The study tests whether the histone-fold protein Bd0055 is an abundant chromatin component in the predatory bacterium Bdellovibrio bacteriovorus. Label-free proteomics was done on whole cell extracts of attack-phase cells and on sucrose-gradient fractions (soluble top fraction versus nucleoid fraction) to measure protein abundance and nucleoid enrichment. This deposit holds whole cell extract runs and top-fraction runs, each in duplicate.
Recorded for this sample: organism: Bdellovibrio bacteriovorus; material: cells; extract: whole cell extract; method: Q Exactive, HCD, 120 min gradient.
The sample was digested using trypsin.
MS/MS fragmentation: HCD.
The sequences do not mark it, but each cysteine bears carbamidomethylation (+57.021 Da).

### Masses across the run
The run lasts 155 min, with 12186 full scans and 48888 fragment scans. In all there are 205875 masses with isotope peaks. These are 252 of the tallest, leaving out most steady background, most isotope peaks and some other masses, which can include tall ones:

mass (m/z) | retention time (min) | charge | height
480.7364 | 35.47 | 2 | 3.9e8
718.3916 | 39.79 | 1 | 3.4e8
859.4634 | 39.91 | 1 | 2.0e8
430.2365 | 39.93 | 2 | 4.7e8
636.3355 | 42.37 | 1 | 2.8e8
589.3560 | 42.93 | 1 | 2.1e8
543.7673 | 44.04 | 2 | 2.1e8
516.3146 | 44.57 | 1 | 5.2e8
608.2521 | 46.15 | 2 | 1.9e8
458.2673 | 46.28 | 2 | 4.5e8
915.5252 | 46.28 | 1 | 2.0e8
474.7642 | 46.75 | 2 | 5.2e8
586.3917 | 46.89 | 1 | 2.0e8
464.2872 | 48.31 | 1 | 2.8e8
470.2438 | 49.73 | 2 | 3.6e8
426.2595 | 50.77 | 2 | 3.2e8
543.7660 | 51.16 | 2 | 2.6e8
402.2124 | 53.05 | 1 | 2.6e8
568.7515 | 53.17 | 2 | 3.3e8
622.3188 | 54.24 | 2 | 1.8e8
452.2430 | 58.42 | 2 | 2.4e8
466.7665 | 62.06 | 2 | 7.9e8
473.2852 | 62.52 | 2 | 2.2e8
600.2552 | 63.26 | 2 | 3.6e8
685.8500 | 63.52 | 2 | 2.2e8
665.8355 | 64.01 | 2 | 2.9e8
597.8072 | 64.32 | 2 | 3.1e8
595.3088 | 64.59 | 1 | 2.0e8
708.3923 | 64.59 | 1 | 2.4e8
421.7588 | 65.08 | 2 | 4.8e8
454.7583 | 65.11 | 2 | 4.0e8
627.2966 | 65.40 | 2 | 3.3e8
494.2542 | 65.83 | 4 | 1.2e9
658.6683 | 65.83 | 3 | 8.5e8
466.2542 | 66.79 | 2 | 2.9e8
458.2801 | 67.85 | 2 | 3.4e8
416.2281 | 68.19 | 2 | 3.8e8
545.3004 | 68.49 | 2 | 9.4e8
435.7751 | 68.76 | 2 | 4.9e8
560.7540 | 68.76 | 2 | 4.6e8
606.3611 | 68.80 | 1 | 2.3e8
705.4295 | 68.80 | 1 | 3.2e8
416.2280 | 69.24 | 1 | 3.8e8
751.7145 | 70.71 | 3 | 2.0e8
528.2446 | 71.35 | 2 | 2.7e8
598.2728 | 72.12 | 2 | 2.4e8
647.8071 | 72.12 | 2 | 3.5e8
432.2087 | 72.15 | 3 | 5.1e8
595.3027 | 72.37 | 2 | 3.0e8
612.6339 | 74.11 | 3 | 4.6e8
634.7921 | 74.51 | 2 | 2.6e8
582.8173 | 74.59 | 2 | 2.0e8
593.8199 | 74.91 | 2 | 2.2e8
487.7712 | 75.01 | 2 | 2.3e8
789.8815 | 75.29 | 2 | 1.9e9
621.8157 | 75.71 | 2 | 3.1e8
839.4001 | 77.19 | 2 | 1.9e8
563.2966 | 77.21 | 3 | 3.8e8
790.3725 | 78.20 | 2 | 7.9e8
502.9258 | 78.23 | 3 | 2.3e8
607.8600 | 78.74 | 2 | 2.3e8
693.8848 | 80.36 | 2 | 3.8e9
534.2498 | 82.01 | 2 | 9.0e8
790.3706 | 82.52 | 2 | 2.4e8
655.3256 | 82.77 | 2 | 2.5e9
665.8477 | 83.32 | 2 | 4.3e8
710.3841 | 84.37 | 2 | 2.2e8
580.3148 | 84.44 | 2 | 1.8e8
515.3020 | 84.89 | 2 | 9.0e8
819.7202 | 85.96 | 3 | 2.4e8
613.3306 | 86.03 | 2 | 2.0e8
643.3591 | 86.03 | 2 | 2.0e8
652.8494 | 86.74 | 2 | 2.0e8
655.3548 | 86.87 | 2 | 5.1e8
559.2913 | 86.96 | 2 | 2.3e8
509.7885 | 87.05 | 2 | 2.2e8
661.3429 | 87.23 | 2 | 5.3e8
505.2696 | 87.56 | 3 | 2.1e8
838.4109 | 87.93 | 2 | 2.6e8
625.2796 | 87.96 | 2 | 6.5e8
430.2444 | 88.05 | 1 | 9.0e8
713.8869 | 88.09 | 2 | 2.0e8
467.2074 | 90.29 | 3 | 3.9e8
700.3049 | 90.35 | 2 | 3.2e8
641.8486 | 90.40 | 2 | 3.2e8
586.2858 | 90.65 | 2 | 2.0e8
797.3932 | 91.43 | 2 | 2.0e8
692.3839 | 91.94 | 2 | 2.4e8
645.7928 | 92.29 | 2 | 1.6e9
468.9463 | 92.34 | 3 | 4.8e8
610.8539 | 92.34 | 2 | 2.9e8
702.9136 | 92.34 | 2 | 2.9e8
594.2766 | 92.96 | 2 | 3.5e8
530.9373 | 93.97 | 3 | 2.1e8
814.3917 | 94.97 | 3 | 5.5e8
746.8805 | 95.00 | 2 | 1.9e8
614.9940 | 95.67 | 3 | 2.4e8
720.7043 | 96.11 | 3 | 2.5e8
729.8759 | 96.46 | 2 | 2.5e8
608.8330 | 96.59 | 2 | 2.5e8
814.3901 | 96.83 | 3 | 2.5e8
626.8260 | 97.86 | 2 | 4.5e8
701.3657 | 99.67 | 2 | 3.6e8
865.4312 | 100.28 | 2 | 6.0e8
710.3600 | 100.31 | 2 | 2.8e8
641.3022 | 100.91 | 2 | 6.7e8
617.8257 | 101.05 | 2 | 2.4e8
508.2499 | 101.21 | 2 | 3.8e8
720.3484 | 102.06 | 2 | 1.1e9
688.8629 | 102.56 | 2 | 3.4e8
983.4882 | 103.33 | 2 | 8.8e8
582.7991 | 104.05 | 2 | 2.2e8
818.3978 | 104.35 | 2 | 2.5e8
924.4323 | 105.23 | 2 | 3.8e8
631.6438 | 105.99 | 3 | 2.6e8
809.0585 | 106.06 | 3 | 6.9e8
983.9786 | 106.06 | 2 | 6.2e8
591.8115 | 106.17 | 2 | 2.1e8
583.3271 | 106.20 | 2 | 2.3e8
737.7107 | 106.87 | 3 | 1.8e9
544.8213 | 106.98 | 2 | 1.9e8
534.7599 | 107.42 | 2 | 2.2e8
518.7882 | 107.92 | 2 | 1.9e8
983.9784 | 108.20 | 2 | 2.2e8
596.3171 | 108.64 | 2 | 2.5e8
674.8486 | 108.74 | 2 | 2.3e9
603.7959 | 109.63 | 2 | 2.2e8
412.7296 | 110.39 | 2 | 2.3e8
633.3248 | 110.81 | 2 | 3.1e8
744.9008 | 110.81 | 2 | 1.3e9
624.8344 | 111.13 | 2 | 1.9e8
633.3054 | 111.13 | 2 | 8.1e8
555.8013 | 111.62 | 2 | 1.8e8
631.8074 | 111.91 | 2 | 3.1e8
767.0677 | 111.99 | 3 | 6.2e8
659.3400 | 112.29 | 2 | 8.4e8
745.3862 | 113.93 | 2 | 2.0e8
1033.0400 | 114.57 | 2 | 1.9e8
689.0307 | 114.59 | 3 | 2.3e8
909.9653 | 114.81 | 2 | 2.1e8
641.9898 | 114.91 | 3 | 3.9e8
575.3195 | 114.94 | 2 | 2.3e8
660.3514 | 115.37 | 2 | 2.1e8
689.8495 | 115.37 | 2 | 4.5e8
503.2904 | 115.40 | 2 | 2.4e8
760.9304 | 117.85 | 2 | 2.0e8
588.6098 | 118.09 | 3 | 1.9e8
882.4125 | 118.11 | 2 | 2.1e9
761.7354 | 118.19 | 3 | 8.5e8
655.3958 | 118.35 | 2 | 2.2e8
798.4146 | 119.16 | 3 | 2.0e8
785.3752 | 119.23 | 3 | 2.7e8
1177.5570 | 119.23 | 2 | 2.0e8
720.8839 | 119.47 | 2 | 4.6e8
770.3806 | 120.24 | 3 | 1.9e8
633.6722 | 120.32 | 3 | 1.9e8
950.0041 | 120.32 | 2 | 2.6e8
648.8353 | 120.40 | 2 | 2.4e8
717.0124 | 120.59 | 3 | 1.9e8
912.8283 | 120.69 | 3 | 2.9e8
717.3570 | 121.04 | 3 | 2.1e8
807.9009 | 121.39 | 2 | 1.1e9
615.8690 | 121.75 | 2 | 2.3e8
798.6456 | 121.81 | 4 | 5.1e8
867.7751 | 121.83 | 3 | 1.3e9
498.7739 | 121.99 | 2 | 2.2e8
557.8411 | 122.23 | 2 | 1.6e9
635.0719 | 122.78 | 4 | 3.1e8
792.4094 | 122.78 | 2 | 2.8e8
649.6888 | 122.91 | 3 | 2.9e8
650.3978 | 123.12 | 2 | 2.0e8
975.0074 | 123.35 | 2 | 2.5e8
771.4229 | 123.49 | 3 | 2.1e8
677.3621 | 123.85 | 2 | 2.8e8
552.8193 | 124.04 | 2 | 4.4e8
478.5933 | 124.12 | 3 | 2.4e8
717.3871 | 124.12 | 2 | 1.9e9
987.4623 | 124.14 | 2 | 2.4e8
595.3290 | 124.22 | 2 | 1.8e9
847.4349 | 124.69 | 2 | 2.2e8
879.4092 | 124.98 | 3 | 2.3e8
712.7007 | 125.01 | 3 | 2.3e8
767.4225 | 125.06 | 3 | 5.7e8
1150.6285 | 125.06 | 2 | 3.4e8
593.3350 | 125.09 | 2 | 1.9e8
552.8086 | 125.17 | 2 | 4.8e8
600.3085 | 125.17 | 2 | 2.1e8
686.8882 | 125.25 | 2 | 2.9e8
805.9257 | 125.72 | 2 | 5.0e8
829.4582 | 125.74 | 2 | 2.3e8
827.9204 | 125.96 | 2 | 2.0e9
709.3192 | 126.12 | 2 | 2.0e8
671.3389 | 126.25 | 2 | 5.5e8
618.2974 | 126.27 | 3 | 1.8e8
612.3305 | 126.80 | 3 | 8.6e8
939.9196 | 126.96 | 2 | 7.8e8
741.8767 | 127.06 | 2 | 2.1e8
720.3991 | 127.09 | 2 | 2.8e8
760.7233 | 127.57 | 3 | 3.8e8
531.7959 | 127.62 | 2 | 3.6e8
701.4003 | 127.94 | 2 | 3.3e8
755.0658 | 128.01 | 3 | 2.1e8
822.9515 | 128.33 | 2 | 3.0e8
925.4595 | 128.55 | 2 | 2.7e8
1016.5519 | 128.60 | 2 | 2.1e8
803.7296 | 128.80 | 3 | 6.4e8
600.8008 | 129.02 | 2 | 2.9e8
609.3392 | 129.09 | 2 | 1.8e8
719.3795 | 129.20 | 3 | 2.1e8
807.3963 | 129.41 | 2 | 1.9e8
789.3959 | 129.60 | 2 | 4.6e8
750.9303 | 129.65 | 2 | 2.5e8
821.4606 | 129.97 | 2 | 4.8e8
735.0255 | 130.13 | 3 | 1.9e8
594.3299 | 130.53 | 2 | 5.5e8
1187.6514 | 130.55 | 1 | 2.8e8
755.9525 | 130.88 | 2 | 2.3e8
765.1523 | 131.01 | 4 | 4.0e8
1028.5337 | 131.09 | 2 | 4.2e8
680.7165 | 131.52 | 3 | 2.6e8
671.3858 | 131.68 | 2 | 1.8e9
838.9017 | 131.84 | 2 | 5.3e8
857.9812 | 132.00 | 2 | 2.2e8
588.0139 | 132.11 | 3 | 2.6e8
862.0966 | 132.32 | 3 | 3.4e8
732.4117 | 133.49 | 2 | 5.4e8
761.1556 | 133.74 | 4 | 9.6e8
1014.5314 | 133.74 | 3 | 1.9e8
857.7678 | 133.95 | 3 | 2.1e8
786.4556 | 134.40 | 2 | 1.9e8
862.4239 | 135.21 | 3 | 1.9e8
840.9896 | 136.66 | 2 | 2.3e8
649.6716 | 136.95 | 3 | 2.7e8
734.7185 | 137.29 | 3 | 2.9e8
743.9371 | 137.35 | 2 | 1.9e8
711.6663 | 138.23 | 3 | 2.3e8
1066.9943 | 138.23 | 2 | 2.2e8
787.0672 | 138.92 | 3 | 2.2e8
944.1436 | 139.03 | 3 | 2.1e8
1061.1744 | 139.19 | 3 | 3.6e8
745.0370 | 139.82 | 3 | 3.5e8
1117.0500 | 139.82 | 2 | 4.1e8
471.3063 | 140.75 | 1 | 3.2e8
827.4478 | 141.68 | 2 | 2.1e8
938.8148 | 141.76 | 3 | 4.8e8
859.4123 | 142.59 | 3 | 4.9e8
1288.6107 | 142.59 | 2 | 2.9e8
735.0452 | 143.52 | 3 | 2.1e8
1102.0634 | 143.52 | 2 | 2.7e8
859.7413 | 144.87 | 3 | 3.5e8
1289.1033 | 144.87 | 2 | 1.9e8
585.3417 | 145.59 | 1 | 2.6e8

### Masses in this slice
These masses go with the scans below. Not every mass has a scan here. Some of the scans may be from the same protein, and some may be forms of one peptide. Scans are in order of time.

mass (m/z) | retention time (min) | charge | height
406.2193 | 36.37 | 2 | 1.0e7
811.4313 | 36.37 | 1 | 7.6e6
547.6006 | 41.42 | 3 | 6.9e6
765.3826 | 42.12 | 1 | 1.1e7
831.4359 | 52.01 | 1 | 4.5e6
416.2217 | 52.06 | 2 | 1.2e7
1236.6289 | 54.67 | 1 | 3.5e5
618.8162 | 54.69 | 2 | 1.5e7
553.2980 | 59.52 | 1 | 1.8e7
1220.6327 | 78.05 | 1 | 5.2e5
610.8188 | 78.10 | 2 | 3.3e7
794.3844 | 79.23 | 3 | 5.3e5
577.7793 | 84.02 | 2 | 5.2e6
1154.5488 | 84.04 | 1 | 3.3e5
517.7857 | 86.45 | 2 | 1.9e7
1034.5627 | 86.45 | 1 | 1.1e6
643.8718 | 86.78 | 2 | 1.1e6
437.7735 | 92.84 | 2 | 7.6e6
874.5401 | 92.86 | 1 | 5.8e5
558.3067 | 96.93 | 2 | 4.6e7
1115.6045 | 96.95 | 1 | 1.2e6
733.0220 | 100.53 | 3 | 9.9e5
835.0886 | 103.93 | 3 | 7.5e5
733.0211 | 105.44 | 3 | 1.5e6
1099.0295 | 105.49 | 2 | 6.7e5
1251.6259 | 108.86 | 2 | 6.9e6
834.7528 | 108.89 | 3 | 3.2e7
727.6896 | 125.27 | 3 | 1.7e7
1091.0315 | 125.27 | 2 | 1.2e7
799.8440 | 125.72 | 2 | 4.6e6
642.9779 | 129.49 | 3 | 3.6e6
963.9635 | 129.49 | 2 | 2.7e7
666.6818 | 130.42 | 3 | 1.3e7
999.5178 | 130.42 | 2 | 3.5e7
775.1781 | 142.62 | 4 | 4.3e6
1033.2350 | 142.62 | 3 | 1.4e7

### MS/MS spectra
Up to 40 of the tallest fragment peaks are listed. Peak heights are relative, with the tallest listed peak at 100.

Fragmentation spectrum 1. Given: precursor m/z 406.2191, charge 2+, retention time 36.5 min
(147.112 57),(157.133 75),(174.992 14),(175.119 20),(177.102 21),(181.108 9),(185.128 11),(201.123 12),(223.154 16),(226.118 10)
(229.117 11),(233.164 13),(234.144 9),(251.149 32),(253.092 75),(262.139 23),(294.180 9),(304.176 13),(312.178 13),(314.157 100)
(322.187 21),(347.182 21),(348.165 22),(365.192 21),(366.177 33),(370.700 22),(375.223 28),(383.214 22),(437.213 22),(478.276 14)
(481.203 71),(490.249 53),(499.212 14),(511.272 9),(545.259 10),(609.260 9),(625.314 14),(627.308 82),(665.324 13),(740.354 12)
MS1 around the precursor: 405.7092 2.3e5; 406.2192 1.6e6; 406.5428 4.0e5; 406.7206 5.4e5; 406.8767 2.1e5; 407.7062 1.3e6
Peak annotations: {"y1": 147.112, "y2": 262.139, "y3": 375.223, "y4": 490.249, "y5": 627.308, "y5 2+": 314.157, "y6 2+": 370.700, "b2": 185.128, "b3": 322.187, "b4": 437.213, "b6": 665.324, "b3-H2O": 304.176, "a2": 157.133, "int. DL-CO": 201.123, "int. LH-CO": 223.154, "int. DL": 229.117, "int. LH": 251.149, "int. HD": 253.092, "int. LHD": 366.177, "int. HDLD": 481.203}
Best hit: ALHDLDK
Match confidence: near certain

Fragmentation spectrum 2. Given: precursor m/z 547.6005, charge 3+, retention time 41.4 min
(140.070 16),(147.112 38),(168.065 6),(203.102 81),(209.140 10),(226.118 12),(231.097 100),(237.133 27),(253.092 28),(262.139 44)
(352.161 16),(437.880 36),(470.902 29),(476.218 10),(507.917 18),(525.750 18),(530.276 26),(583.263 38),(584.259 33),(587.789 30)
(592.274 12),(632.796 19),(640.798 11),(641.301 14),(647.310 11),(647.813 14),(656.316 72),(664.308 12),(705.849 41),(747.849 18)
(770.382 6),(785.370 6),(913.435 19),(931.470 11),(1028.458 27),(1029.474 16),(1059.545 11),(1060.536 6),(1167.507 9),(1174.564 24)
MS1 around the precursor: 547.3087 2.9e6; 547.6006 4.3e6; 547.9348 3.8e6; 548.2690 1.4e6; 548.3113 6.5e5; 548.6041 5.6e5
Peak annotations: {"y1": 147.112, "y2": 262.139, "y8": 931.470, "y9": 1059.545, "y9 2+": 530.276, "y10": 1174.564, "y10 2+": 587.789, "y11 2+": 656.316, "y11 3+": 437.880, "y12 2+": 705.849, "y12 3+": 470.902, "y13 2+": 770.382, "b2": 231.097, "b10": 1167.507, "b10 2+": 584.259, "b11 2+": 640.798, "b13 2+": 747.849, "y11-H2O 2+": 647.310, "y11-NH3 2+": 647.813, "a2": 203.102, "int. VH-CO": 209.140, "int. VH": 237.133, "int. HD": 253.092, "int. VHD": 352.161, "b11 2+ iso1": 641.301}
Best hit: TEVHDQGERDLVDK
Match confidence: near certain

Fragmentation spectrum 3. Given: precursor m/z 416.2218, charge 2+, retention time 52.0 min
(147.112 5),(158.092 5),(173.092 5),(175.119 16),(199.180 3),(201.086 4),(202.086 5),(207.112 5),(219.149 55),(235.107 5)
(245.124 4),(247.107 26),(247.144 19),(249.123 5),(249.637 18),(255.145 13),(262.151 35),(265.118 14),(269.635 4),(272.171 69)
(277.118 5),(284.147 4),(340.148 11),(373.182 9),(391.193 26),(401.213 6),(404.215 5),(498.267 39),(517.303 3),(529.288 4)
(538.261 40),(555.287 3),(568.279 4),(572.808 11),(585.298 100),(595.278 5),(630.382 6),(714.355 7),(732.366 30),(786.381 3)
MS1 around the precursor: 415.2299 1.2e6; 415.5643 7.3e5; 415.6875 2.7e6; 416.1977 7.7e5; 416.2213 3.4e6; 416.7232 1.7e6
Peak annotations: {"y1": 175.119, "y2": 272.171, "y3": 401.213, "y4": 498.267, "y4 2+": 249.637, "y5": 585.298, "y6": 732.366, "b2": 247.144, "y1-NH3": 158.092, "y2-NH3": 255.145, "y5-H2O 2+": 284.147, "y6-H2O": 714.355, "a2": 219.149, "int. FS-CO": 207.112, "int. FS": 235.107}
Best hit: VFSPEPR
Match confidence: near certain

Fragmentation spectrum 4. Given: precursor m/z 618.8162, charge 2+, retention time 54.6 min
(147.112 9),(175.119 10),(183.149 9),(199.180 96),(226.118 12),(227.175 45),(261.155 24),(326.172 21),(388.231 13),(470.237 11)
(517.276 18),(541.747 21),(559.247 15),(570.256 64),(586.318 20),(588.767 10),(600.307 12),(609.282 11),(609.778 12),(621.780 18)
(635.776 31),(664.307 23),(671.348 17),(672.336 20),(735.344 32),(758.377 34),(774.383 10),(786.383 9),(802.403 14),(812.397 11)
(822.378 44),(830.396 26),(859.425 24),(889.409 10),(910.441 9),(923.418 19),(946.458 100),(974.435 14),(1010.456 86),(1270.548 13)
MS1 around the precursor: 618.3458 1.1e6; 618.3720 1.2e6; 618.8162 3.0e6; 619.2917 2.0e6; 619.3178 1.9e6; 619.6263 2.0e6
Peak annotations: {"y1": 175.119, "y4": 388.231, "y5": 517.276, "y6": 664.307, "y7": 735.344, "y8": 822.378, "y9": 923.418, "y10": 1010.456, "b2": 227.175, "y6-CH4SO": 600.307, "y7-CH4SO": 671.348, "y8-CH4SO": 758.377, "y9-CH4SO": 859.425, "y10-CH4SO": 946.458, "a2": 199.180}
Best hit: LLSTSAM[Oxidation]EAAAR
Match confidence: near certain
Probable second peptide in the scan: GDRTEIGTHDGMPLDNK (3+), giving y1 147.112, y2 261.155, b5 559.247, y5 586.318, y7 774.383, b8 830.396, y8 889.409, b12 1270.548

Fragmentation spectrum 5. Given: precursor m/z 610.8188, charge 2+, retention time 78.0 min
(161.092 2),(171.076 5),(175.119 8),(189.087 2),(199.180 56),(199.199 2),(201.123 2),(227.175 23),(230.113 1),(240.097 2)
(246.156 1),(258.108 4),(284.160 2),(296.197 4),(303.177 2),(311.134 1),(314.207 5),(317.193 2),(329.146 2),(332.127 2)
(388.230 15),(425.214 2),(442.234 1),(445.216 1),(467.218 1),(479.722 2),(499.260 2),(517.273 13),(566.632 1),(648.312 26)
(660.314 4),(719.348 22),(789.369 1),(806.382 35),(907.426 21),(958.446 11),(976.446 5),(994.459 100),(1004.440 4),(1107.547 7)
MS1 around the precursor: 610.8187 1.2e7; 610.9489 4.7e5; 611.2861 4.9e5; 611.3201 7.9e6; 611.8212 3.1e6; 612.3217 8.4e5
Against scan 4, the neutral mass is about 15.99 Da lighter. The peaks in common include that scan's b2, y1, y4 and y5. Shifted by that mass: scan 4's y6 to 648.312, y7 to 719.348, y8 to 806.382, y9 to 907.426, y10 to 994.459.
Peak annotations: {"y1": 175.119, "y2": 246.156, "y3": 317.193, "y4": 388.230, "y5": 517.273, "y6": 648.312, "y7": 719.348, "y8": 806.382, "y9": 907.426, "y10": 994.459, "y11": 1107.547, "b2": 227.175, "b3": 314.207, "y5-H2O": 499.260, "y9-H2O 2+": 445.216, "y10-H2O": 976.446, "b3-H2O": 296.197, "a2": 199.180, "int. ST-CO": 161.092, "int. ST-H2O": 171.076, "int. ST": 189.087, "int. LS": 201.123, "int. AME": 332.127}
Best hit: LLSTSAMEAAAR
Match confidence: near certain

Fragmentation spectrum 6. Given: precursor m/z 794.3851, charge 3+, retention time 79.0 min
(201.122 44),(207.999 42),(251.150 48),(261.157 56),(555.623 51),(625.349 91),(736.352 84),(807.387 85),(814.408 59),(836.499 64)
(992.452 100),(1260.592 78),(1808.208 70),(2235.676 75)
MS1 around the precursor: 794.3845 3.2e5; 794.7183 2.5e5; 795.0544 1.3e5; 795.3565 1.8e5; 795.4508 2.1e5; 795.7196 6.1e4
Peak annotations: {"y2": 261.157, "y7": 736.352, "y8": 807.387, "y10": 992.452, "b2": 251.150, "b6": 625.349, "b17-H2O 2+": 814.408}
Best hit: LHGVFAITSSM[Oxidation]ASANAASSDSVNK
Match confidence: very likely

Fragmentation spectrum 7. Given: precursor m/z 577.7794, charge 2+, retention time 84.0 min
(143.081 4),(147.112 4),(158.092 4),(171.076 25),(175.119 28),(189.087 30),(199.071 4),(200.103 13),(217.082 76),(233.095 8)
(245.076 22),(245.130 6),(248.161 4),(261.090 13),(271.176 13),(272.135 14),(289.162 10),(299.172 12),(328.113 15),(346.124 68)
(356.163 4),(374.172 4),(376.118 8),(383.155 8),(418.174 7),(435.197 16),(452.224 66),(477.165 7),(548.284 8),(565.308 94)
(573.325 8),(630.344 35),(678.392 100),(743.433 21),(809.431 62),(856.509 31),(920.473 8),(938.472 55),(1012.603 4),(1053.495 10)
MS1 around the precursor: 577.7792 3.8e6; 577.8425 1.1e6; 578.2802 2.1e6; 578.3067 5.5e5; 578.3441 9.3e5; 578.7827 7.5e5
Peak annotations: {"y1": 175.119, "y2": 289.162, "y3": 452.224, "y4": 565.308, "y5": 678.392, "y6": 809.431, "y7": 938.472, "y8": 1053.495, "b2": 217.082, "b3": 346.124, "b4": 477.165, "y1-NH3": 158.092, "y2-NH3": 272.135, "y3-NH3": 435.197, "y4-NH3": 548.284, "y7-H2O": 920.473, "b2-H2O": 199.071, "b3-H2O": 328.113, "a2": 189.087, "int. EM-CO": 233.095, "int. DE": 245.076, "int. ML": 245.130, "int. EM": 261.090, "int. EML-H2O": 356.163, "int. EML": 374.172, "int. DEM": 376.118}
Best hit: TDEMLIYNR
Match confidence: near certain
Probable second peptide in the scan: AAGVLLGPEVTK (2+), giving b2 143.081, y1 147.112, b3 200.103, y2 248.161, b4 299.172, y5 573.325, y6 630.344, y7 743.433, y8 856.509, y10 1012.603

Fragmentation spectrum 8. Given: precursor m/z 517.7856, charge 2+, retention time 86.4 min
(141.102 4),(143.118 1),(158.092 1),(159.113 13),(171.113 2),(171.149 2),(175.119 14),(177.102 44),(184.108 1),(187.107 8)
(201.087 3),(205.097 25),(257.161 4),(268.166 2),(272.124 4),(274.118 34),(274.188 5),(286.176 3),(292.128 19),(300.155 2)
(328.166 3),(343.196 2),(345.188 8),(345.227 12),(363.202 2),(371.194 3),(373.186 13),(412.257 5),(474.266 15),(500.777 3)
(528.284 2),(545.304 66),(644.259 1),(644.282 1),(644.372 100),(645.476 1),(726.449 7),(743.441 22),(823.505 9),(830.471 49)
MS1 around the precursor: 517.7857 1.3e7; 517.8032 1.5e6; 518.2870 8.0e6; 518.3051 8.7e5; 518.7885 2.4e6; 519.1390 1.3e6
Peak annotations: {"y1": 175.119, "y2": 274.188, "y3": 345.227, "y4": 474.266, "y5": 545.304, "y6": 644.372, "y7": 743.441, "y8": 830.471, "b2": 205.097, "b3": 292.128, "y1-NH3": 158.092, "y2-NH3": 257.161, "b3-H2O": 274.118, "b4-H2O": 373.186, "a2": 177.102, "int. VA-CO": 143.118, "int. SV-CO": 159.113, "int. VA": 171.113, "int. SV": 187.107, "int. AE": 201.087, "int. SVV-H2O": 268.166, "int. AEA": 272.124, "int. SVV": 286.176, "int. VAE": 300.155, "int. VAEA": 371.194}
Best hit: GFSVVAEAVR
Match confidence: near certain

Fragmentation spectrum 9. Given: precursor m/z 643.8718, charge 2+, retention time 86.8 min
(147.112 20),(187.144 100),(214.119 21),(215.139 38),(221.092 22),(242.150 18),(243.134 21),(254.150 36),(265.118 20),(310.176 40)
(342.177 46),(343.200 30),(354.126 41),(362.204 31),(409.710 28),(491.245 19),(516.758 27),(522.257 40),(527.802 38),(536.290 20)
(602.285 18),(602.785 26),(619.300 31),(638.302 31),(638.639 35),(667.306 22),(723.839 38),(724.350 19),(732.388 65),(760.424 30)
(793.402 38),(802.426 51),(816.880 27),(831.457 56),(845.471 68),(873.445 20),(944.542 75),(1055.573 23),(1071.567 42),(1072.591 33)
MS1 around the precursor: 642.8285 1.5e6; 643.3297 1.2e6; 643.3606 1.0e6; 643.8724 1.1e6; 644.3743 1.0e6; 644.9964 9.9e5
Peak annotations: {"y1": 147.112, "y3": 362.204, "y4": 491.245, "y5": 619.300, "y6": 732.388, "y7": 845.471, "y8": 944.542, "y9": 1072.591, "b2": 215.139, "b3": 343.200, "y5-NH3": 602.285, "y9-NH3": 1055.573, "y9-H2O 2+": 527.802, "a2": 187.144, "int. LQ": 242.150}
Best hit: TLQVILQESQK
Match confidence: near certain

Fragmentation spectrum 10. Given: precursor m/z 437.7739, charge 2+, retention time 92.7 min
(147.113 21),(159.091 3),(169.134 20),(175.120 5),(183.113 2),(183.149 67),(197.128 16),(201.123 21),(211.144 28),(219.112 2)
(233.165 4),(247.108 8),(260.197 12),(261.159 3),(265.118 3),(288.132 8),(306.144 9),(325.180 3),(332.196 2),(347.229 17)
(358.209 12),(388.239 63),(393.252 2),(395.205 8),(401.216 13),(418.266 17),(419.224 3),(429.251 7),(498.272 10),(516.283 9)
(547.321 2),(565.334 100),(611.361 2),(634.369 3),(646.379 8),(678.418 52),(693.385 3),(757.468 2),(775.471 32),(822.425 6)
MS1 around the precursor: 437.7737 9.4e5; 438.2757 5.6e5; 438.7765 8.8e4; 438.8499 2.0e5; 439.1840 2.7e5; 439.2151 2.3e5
Peak annotations: {"y1": 147.113, "y2": 260.197, "y3": 347.229, "y4": 418.266, "y5": 565.334, "y6": 678.418, "y7": 775.471, "y7 2+": 388.239, "b2": 197.128, "y4-NH3 2+": 201.123, "y5-H2O": 547.321, "y7-H2O": 757.468, "a2": 169.134, "int. PI-CO": 183.149, "int. PI": 211.144, "int. FA": 219.112, "int. IF-CO": 233.165, "int. IF": 261.159, "int. FAS-H2O": 288.132, "int. FAS": 306.144, "int. IFA": 332.196, "int. PIF": 358.209, "int. PIFA": 429.251, "int. PIFAS": 516.283}
Best hit: VPIFASIK
Match confidence: near certain

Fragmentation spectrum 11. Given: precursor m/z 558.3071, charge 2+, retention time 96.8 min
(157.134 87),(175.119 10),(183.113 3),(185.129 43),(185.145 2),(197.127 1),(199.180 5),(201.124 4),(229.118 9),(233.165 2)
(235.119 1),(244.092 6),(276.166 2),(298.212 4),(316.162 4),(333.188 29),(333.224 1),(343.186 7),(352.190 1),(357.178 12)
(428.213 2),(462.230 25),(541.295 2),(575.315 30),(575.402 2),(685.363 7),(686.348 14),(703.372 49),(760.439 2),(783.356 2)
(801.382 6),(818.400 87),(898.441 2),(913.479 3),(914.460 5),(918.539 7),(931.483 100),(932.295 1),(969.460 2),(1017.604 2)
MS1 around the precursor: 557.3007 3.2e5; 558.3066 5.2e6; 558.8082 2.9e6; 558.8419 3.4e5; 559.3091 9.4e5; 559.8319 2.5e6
Peak annotations: {"y1": 175.119, "y2": 276.166, "y3": 333.188, "y4": 462.230, "y5": 575.315, "y6": 703.372, "y6 2+": 352.190, "y7": 818.400, "y8": 931.483, "b2": 185.129, "b3": 298.212, "b5": 541.295, "y3-NH3": 316.162, "y6-H2O": 685.363, "y6-NH3": 686.348, "y6-H2O 2+": 343.186, "y8-H2O": 913.479, "y8-NH3": 914.460, "a2": 157.134, "int. LD-CO": 201.124, "int. LD": 229.118, "int. DQ": 244.092, "int. LDQ": 357.178, "int. QLEG": 428.213}
Best hit: AILDQLEGTR
Match confidence: near certain

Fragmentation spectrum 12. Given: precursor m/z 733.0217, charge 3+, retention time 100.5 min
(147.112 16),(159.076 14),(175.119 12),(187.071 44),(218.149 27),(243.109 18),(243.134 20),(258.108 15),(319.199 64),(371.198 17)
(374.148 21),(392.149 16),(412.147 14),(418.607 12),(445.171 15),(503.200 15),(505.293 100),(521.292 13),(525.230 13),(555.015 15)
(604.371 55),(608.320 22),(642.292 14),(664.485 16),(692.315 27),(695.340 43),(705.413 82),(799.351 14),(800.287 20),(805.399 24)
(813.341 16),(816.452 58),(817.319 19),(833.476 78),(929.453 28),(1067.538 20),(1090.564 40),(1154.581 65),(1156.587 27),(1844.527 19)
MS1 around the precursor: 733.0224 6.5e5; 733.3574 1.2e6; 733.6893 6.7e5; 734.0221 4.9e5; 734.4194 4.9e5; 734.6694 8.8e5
Peak annotations: {"y1": 147.112, "y2": 218.149, "y3": 319.199, "y5": 505.293, "y6": 604.371, "y7": 705.413, "y8": 833.476, "y10": 1067.538, "y11": 1154.581, "b2": 187.071, "b7": 817.319, "y8-NH3": 816.452, "b4-NH3": 412.147, "b7-NH3": 800.287, "a2": 159.076, "int. QN": 243.109, "int. EL": 243.134, "int. EQ": 258.108, "int. QNM": 374.148}
Best hit: GEQNMQELISSM[Oxidation]QTVSVTAK
Match confidence: near certain

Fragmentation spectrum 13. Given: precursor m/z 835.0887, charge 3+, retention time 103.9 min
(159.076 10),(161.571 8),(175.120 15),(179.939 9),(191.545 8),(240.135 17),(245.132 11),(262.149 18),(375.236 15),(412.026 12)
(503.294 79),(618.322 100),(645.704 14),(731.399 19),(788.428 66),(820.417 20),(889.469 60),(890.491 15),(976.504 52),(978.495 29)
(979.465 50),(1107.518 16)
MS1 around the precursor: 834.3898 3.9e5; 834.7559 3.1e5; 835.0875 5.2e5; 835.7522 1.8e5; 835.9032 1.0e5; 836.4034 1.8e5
Peak annotations: {"y1": 175.120, "y2": 262.149, "y3": 375.236, "y4": 503.294, "y5": 618.322, "y6": 731.399, "y7": 788.428, "y8": 889.469, "y9": 976.504, "b3-H2O": 240.135, "int. SA": 159.076}
Best hit: VSALNNEIAQASAEQSTGIDQISR selected as M+1
Match confidence: very likely

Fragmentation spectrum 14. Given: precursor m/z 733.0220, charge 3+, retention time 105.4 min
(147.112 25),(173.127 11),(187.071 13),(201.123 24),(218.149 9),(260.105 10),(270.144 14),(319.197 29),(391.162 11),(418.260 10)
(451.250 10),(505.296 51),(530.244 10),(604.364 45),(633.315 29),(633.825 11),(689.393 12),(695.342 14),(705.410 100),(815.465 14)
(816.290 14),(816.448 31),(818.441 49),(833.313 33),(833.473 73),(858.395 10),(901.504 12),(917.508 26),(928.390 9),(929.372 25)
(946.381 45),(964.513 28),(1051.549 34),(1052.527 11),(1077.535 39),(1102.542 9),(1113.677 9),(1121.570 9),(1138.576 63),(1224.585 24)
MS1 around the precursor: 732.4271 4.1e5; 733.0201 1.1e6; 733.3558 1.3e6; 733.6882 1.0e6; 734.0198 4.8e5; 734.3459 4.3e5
Same precursor as scan 12, but 5 min later. A modification may sit on another residue here, which would move the fragments between the two sites. Shared peaks include that scan's b2, y1, y2, y3, y5, y6, y7 and y8.
Peak annotations: {"y1": 147.112, "y2": 218.149, "y3": 319.197, "y4": 418.260, "y5": 505.296, "y6": 604.364, "y7": 705.410, "y8": 833.473, "y9": 964.513, "y10": 1051.549, "y11": 1138.576, "b2": 187.071, "b7": 833.313, "b8": 946.381, "y2-NH3": 201.123, "y8-H2O": 815.465, "y8-NH3": 816.448, "b7-NH3": 816.290, "b8-H2O": 928.390, "b8-NH3": 929.372, "int. MQ": 260.105}
Best hit: GEQNM[Oxidation]QELISSMQTVSVTAK
Match confidence: near certain

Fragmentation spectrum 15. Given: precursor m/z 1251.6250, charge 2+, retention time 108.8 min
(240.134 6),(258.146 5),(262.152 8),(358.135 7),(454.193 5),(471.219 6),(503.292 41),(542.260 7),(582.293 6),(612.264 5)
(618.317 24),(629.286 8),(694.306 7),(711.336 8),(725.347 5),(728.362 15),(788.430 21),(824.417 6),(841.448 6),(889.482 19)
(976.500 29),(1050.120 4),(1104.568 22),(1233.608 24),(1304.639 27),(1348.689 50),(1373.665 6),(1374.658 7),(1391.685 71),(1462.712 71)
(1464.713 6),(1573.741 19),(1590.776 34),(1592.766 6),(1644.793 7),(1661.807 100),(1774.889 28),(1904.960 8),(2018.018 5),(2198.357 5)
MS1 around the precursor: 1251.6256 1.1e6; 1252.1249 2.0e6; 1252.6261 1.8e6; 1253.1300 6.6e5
Peak annotations: {"y2": 262.152, "y4": 503.292, "y5": 618.317, "y7": 788.430, "y8": 889.482, "y9": 976.500, "y10": 1104.568, "y11": 1233.608, "y12": 1304.639, "y13": 1391.685, "y14": 1462.712, "y15": 1590.776, "y16": 1661.807, "y17": 1774.889, "y19": 2018.018, "b3": 258.146, "b7": 728.362, "b8": 841.448, "y13-H2O": 1373.665, "y13-NH3": 1374.658, "y15-NH3": 1573.741, "y16-NH3": 1644.793, "b3-H2O": 240.134, "b6-NH3": 582.293, "b7-NH3": 711.336, "b8-NH3": 824.417, "int. NNE": 358.135, "int. LNNE": 471.219}
Best hit: VSALNNEIAQASAEQSTGIDQISR
Match confidence: near certain

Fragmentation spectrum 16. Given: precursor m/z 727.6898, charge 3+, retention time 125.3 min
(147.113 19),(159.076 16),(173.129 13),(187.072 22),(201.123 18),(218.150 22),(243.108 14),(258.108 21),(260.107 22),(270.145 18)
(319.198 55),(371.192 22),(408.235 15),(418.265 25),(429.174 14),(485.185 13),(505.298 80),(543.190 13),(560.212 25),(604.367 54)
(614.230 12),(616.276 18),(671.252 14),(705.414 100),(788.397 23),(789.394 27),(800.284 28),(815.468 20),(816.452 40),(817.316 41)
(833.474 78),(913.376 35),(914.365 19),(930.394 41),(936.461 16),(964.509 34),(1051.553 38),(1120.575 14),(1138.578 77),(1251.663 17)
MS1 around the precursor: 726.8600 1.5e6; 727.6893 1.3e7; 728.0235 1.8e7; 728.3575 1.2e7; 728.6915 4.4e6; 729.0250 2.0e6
Against scan 12, the neutral mass is about 16.00 Da lighter. The peaks in common include scan 12's b7, y1, y2, y3, y5, y6, y7 and y8. Shifted by that mass: that scan's y10 to 1051.553, y11 to 1138.578.
Peak annotations: {"y1": 147.113, "y2": 218.150, "y3": 319.198, "y4": 418.265, "y5": 505.298, "y6": 604.367, "y7": 705.414, "y8": 833.474, "y9": 964.509, "y10": 1051.553, "y11": 1138.578, "y12": 1251.663, "b2": 187.072, "b4": 429.174, "b5": 560.212, "b7": 817.316, "b8": 930.394, "y2-NH3": 201.123, "y8-H2O": 815.468, "y8-NH3": 816.452, "y8-H2O 2+": 408.235, "y11-H2O": 1120.575, "b5-NH3": 543.190, "b6-NH3": 671.252, "b7-NH3": 800.284, "b8-NH3": 913.376, "a2": 159.076, "int. QN": 243.108, "int. EQ": 258.108, "int. MQ": 260.107, "int. QEL": 371.192}
Best hit: GEQNMQELISSMQTVSVTAK
Match confidence: near certain

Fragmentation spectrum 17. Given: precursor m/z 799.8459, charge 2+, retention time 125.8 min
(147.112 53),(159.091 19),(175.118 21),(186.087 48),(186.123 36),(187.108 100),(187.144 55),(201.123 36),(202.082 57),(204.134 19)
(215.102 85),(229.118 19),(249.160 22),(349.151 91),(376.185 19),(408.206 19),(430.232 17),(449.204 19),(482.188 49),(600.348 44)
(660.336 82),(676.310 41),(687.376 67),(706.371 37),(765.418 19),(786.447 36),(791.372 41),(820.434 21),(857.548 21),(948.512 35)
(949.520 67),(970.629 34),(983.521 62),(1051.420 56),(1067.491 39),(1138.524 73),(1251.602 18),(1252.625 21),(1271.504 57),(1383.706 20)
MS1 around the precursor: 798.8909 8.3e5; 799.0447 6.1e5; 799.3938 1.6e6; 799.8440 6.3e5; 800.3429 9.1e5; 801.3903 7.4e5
Peak annotations: {"y1": 147.112, "y2": 204.134, "y4": 376.185, "y6": 676.310, "y9": 1051.420, "y11": 1271.504, "b2": 215.102, "y2-H2O": 186.123, "a2": 187.108, "int. LGYD": 449.204, "immonium W": 159.091}
Best hit: DVLGYDMENWGDGK
Match confidence: near certain
Probable second peptide in the scan: NAYIAFEMPETWK (2+), giving b2 186.087, b3 349.151, y5 660.336, y8 1067.491, y9 1138.524

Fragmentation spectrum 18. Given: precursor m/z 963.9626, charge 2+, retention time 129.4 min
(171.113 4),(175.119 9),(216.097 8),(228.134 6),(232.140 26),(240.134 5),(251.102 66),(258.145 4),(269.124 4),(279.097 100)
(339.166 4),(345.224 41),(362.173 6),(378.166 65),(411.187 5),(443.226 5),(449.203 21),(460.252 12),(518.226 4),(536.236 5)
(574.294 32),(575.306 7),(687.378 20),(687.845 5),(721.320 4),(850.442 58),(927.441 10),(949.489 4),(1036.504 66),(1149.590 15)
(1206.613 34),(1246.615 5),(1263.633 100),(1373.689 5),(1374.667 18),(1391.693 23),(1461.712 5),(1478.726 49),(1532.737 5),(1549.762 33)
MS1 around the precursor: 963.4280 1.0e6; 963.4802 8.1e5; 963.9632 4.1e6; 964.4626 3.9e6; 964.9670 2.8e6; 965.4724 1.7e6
Peak annotations: {"y1": 175.119, "y2": 232.140, "y3": 345.224, "y4": 460.252, "y5": 574.294, "y6": 687.378, "y7": 850.442, "y9": 1036.504, "y10": 1149.590, "y11": 1206.613, "y12": 1263.633, "y13": 1391.693, "y14": 1478.726, "y15": 1549.762, "b2": 279.097, "b3": 378.166, "b4": 449.203, "b5": 536.236, "b7": 721.320, "y4-NH3": 443.226, "y12-NH3": 1246.615, "y13-H2O": 1373.689, "y13-NH3": 1374.667, "y15-NH3": 1532.737, "b5-H2O": 518.226, "a2": 251.102, "int. VA": 171.113, "int. SQ": 216.097, "int. IN": 228.134, "int. VAS-H2O": 240.134, "int. VAS": 258.145}
Best hit: DYVASQGGLADYINDIGR
Match confidence: near certain

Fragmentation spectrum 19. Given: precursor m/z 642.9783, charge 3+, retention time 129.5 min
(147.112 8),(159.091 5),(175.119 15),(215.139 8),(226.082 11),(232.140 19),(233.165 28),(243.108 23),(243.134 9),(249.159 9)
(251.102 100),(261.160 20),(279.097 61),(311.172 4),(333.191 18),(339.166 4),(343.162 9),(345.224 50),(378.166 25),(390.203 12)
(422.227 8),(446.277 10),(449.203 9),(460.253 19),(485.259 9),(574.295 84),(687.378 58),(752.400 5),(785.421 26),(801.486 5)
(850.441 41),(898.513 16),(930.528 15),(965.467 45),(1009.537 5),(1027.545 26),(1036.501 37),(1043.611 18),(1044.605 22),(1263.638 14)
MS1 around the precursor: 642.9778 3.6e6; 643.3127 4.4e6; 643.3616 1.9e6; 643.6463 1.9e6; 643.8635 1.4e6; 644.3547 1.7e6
The same neutral mass as scan 18, at another charge and at about the same time. The peaks in common include that scan's y2, y3, y4, y5, y6, y7, y9 and y12.
Peak annotations: {"y1": 175.119, "y2": 232.140, "y3": 345.224, "y4": 460.253, "y5": 574.295, "y6": 687.378, "y7": 850.441, "y8": 965.467, "y9": 1036.501, "y12": 1263.638, "b2": 279.097, "b3": 378.166, "b4": 449.203, "a2": 251.102, "int. QGG": 243.108, "int. IND": 343.162}
Best hit: DYVASQGGLADYINDIGR
Match confidence: near certain

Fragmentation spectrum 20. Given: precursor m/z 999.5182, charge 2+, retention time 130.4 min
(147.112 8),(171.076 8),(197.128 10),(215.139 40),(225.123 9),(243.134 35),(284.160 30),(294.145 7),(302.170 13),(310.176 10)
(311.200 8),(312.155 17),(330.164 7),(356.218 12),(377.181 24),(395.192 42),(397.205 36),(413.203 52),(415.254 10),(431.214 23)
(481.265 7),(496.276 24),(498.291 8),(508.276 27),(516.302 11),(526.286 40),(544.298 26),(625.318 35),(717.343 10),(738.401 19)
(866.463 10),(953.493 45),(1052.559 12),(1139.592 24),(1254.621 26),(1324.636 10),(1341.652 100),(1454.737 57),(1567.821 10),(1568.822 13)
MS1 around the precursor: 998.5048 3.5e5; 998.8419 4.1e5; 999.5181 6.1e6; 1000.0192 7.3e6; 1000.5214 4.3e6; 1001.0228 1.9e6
Peak annotations: {"y1": 147.112, "y2": 310.176, "y3": 397.205, "y4": 496.276, "y5": 625.318, "y6": 738.401, "y7": 866.463, "y8": 953.493, "y9": 1052.559, "y10": 1139.592, "y11": 1254.621, "y12": 1341.652, "y13": 1454.737, "y14": 1567.821, "b2": 243.134, "b3": 330.164, "b4": 431.214, "b5": 544.298, "y12-NH3": 1324.636, "b2-H2O": 225.123, "b3-H2O": 312.155, "b4-H2O": 413.203, "b5-H2O": 526.286, "a2": 215.139, "a3": 302.170, "a5": 516.302, "int. ISTL": 415.254, "y14 iso1": 1568.822}
Best hit: EISTLISDSVSQIEVSYK
Match confidence: near certain

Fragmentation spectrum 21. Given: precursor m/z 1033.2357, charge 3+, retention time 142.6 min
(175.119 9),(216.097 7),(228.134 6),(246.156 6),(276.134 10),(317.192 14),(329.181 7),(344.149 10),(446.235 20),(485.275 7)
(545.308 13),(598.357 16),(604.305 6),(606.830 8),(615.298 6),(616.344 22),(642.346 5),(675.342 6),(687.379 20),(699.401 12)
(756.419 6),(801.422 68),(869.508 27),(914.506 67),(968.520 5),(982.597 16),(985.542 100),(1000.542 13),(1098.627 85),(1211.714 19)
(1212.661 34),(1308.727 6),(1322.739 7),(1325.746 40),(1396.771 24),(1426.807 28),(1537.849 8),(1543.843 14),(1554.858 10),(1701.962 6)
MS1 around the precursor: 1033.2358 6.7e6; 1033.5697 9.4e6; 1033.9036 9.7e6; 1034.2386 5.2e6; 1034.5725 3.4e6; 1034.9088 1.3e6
Peak annotations: {"y1": 175.119, "y2": 246.156, "y3": 317.192, "y4": 446.235, "y5": 545.308, "y6": 616.344, "y7": 687.379, "y8": 801.422, "y9": 914.506, "y10": 985.542, "y11": 1098.627, "y12": 1211.714, "y14": 1426.807, "y15": 1554.858, "b4": 485.275, "b5": 598.357, "b6": 699.401, "b7": 756.419, "b8": 869.508, "b9": 982.597, "b11": 1212.661, "b11 2+": 606.830, "b12": 1325.746, "b13": 1396.771, "b14": 1543.843, "b18 2+": 1000.542, "y10-NH3": 968.520, "y15-NH3": 1537.849, "int. TN": 216.097, "int. VQ": 228.134, "int. FQ": 276.134, "int. TNL": 329.181, "int. IDD": 344.149}
Best hit: KVQEITGLIDDIAFQTNLLALNAAVEAAR
Match confidence: near certain

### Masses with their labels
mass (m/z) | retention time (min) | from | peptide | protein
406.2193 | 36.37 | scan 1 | ALHDLDK | trg
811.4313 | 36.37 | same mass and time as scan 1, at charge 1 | ALHDLDK | trg
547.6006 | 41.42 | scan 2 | TEVHDQGERDLVDK | trg
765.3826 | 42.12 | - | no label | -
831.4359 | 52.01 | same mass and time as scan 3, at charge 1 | VFSPEPR | trg
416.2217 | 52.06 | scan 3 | VFSPEPR | trg
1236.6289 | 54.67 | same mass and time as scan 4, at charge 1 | LLSTSAM[Oxidation]EAAAR | trg
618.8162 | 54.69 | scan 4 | LLSTSAM[Oxidation]EAAAR | trg
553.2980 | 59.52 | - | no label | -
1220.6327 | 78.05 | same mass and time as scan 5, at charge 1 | LLSTSAMEAAAR | trg
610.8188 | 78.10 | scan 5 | LLSTSAMEAAAR | trg
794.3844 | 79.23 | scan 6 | LHGVFAITSSM[Oxidation]ASANAASSDSVNK | trg
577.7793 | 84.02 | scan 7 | TDEMLIYNR | trg
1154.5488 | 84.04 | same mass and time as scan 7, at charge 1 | TDEMLIYNR | trg
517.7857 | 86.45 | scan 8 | GFSVVAEAVR | trg
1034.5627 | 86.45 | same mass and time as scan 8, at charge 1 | GFSVVAEAVR | trg
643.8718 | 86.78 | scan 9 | TLQVILQESQK | trg
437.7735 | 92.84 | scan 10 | VPIFASIK | trg
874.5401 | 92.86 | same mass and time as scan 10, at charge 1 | VPIFASIK | trg
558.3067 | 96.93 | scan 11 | AILDQLEGTR | trg
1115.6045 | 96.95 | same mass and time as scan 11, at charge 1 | AILDQLEGTR | trg
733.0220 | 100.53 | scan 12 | GEQNMQELISSM[Oxidation]QTVSVTAK | trg
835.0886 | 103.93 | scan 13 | VSALNNEIAQASAEQSTGIDQISR selected as M+1 | trg
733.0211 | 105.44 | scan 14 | GEQNM[Oxidation]QELISSMQTVSVTAK | trg
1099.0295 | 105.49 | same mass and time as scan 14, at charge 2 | GEQNM[Oxidation]QELISSMQTVSVTAK | trg
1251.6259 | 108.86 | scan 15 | VSALNNEIAQASAEQSTGIDQISR | trg
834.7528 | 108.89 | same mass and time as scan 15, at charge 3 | VSALNNEIAQASAEQSTGIDQISR | trg
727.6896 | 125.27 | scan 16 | GEQNMQELISSMQTVSVTAK | trg
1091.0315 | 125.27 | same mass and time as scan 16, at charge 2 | GEQNMQELISSMQTVSVTAK | trg
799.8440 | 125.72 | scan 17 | DVLGYDMENWGDGK | trg
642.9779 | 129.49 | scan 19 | DYVASQGGLADYINDIGR | trg
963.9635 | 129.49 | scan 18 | DYVASQGGLADYINDIGR | trg
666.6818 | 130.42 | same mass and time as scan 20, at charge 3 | EISTLISDSVSQIEVSYK | trg
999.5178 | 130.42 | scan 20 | EISTLISDSVSQIEVSYK | trg
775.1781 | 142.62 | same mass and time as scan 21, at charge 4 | KVQEITGLIDDIAFQTNLLALNAAVEAAR | trg
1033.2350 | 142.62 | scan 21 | KVQEITGLIDDIAFQTNLLALNAAVEAAR | trg

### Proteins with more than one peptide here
- Scans 1, 2, 3, 4, 5, 6, 7, 8, 9, 10, 11, 12, 13, 14, 15, 16, 17, 18, 19, 20 and 21: 16 peptides of Methyl-accepting chemotaxis protein (trg, Q6MJZ4). These scans cover residues 30-43, 46-73, 92-99, 114-120, 128-136, 185-222, 314-374, 381-390, 402-419 and 427-468 of its 512 residues.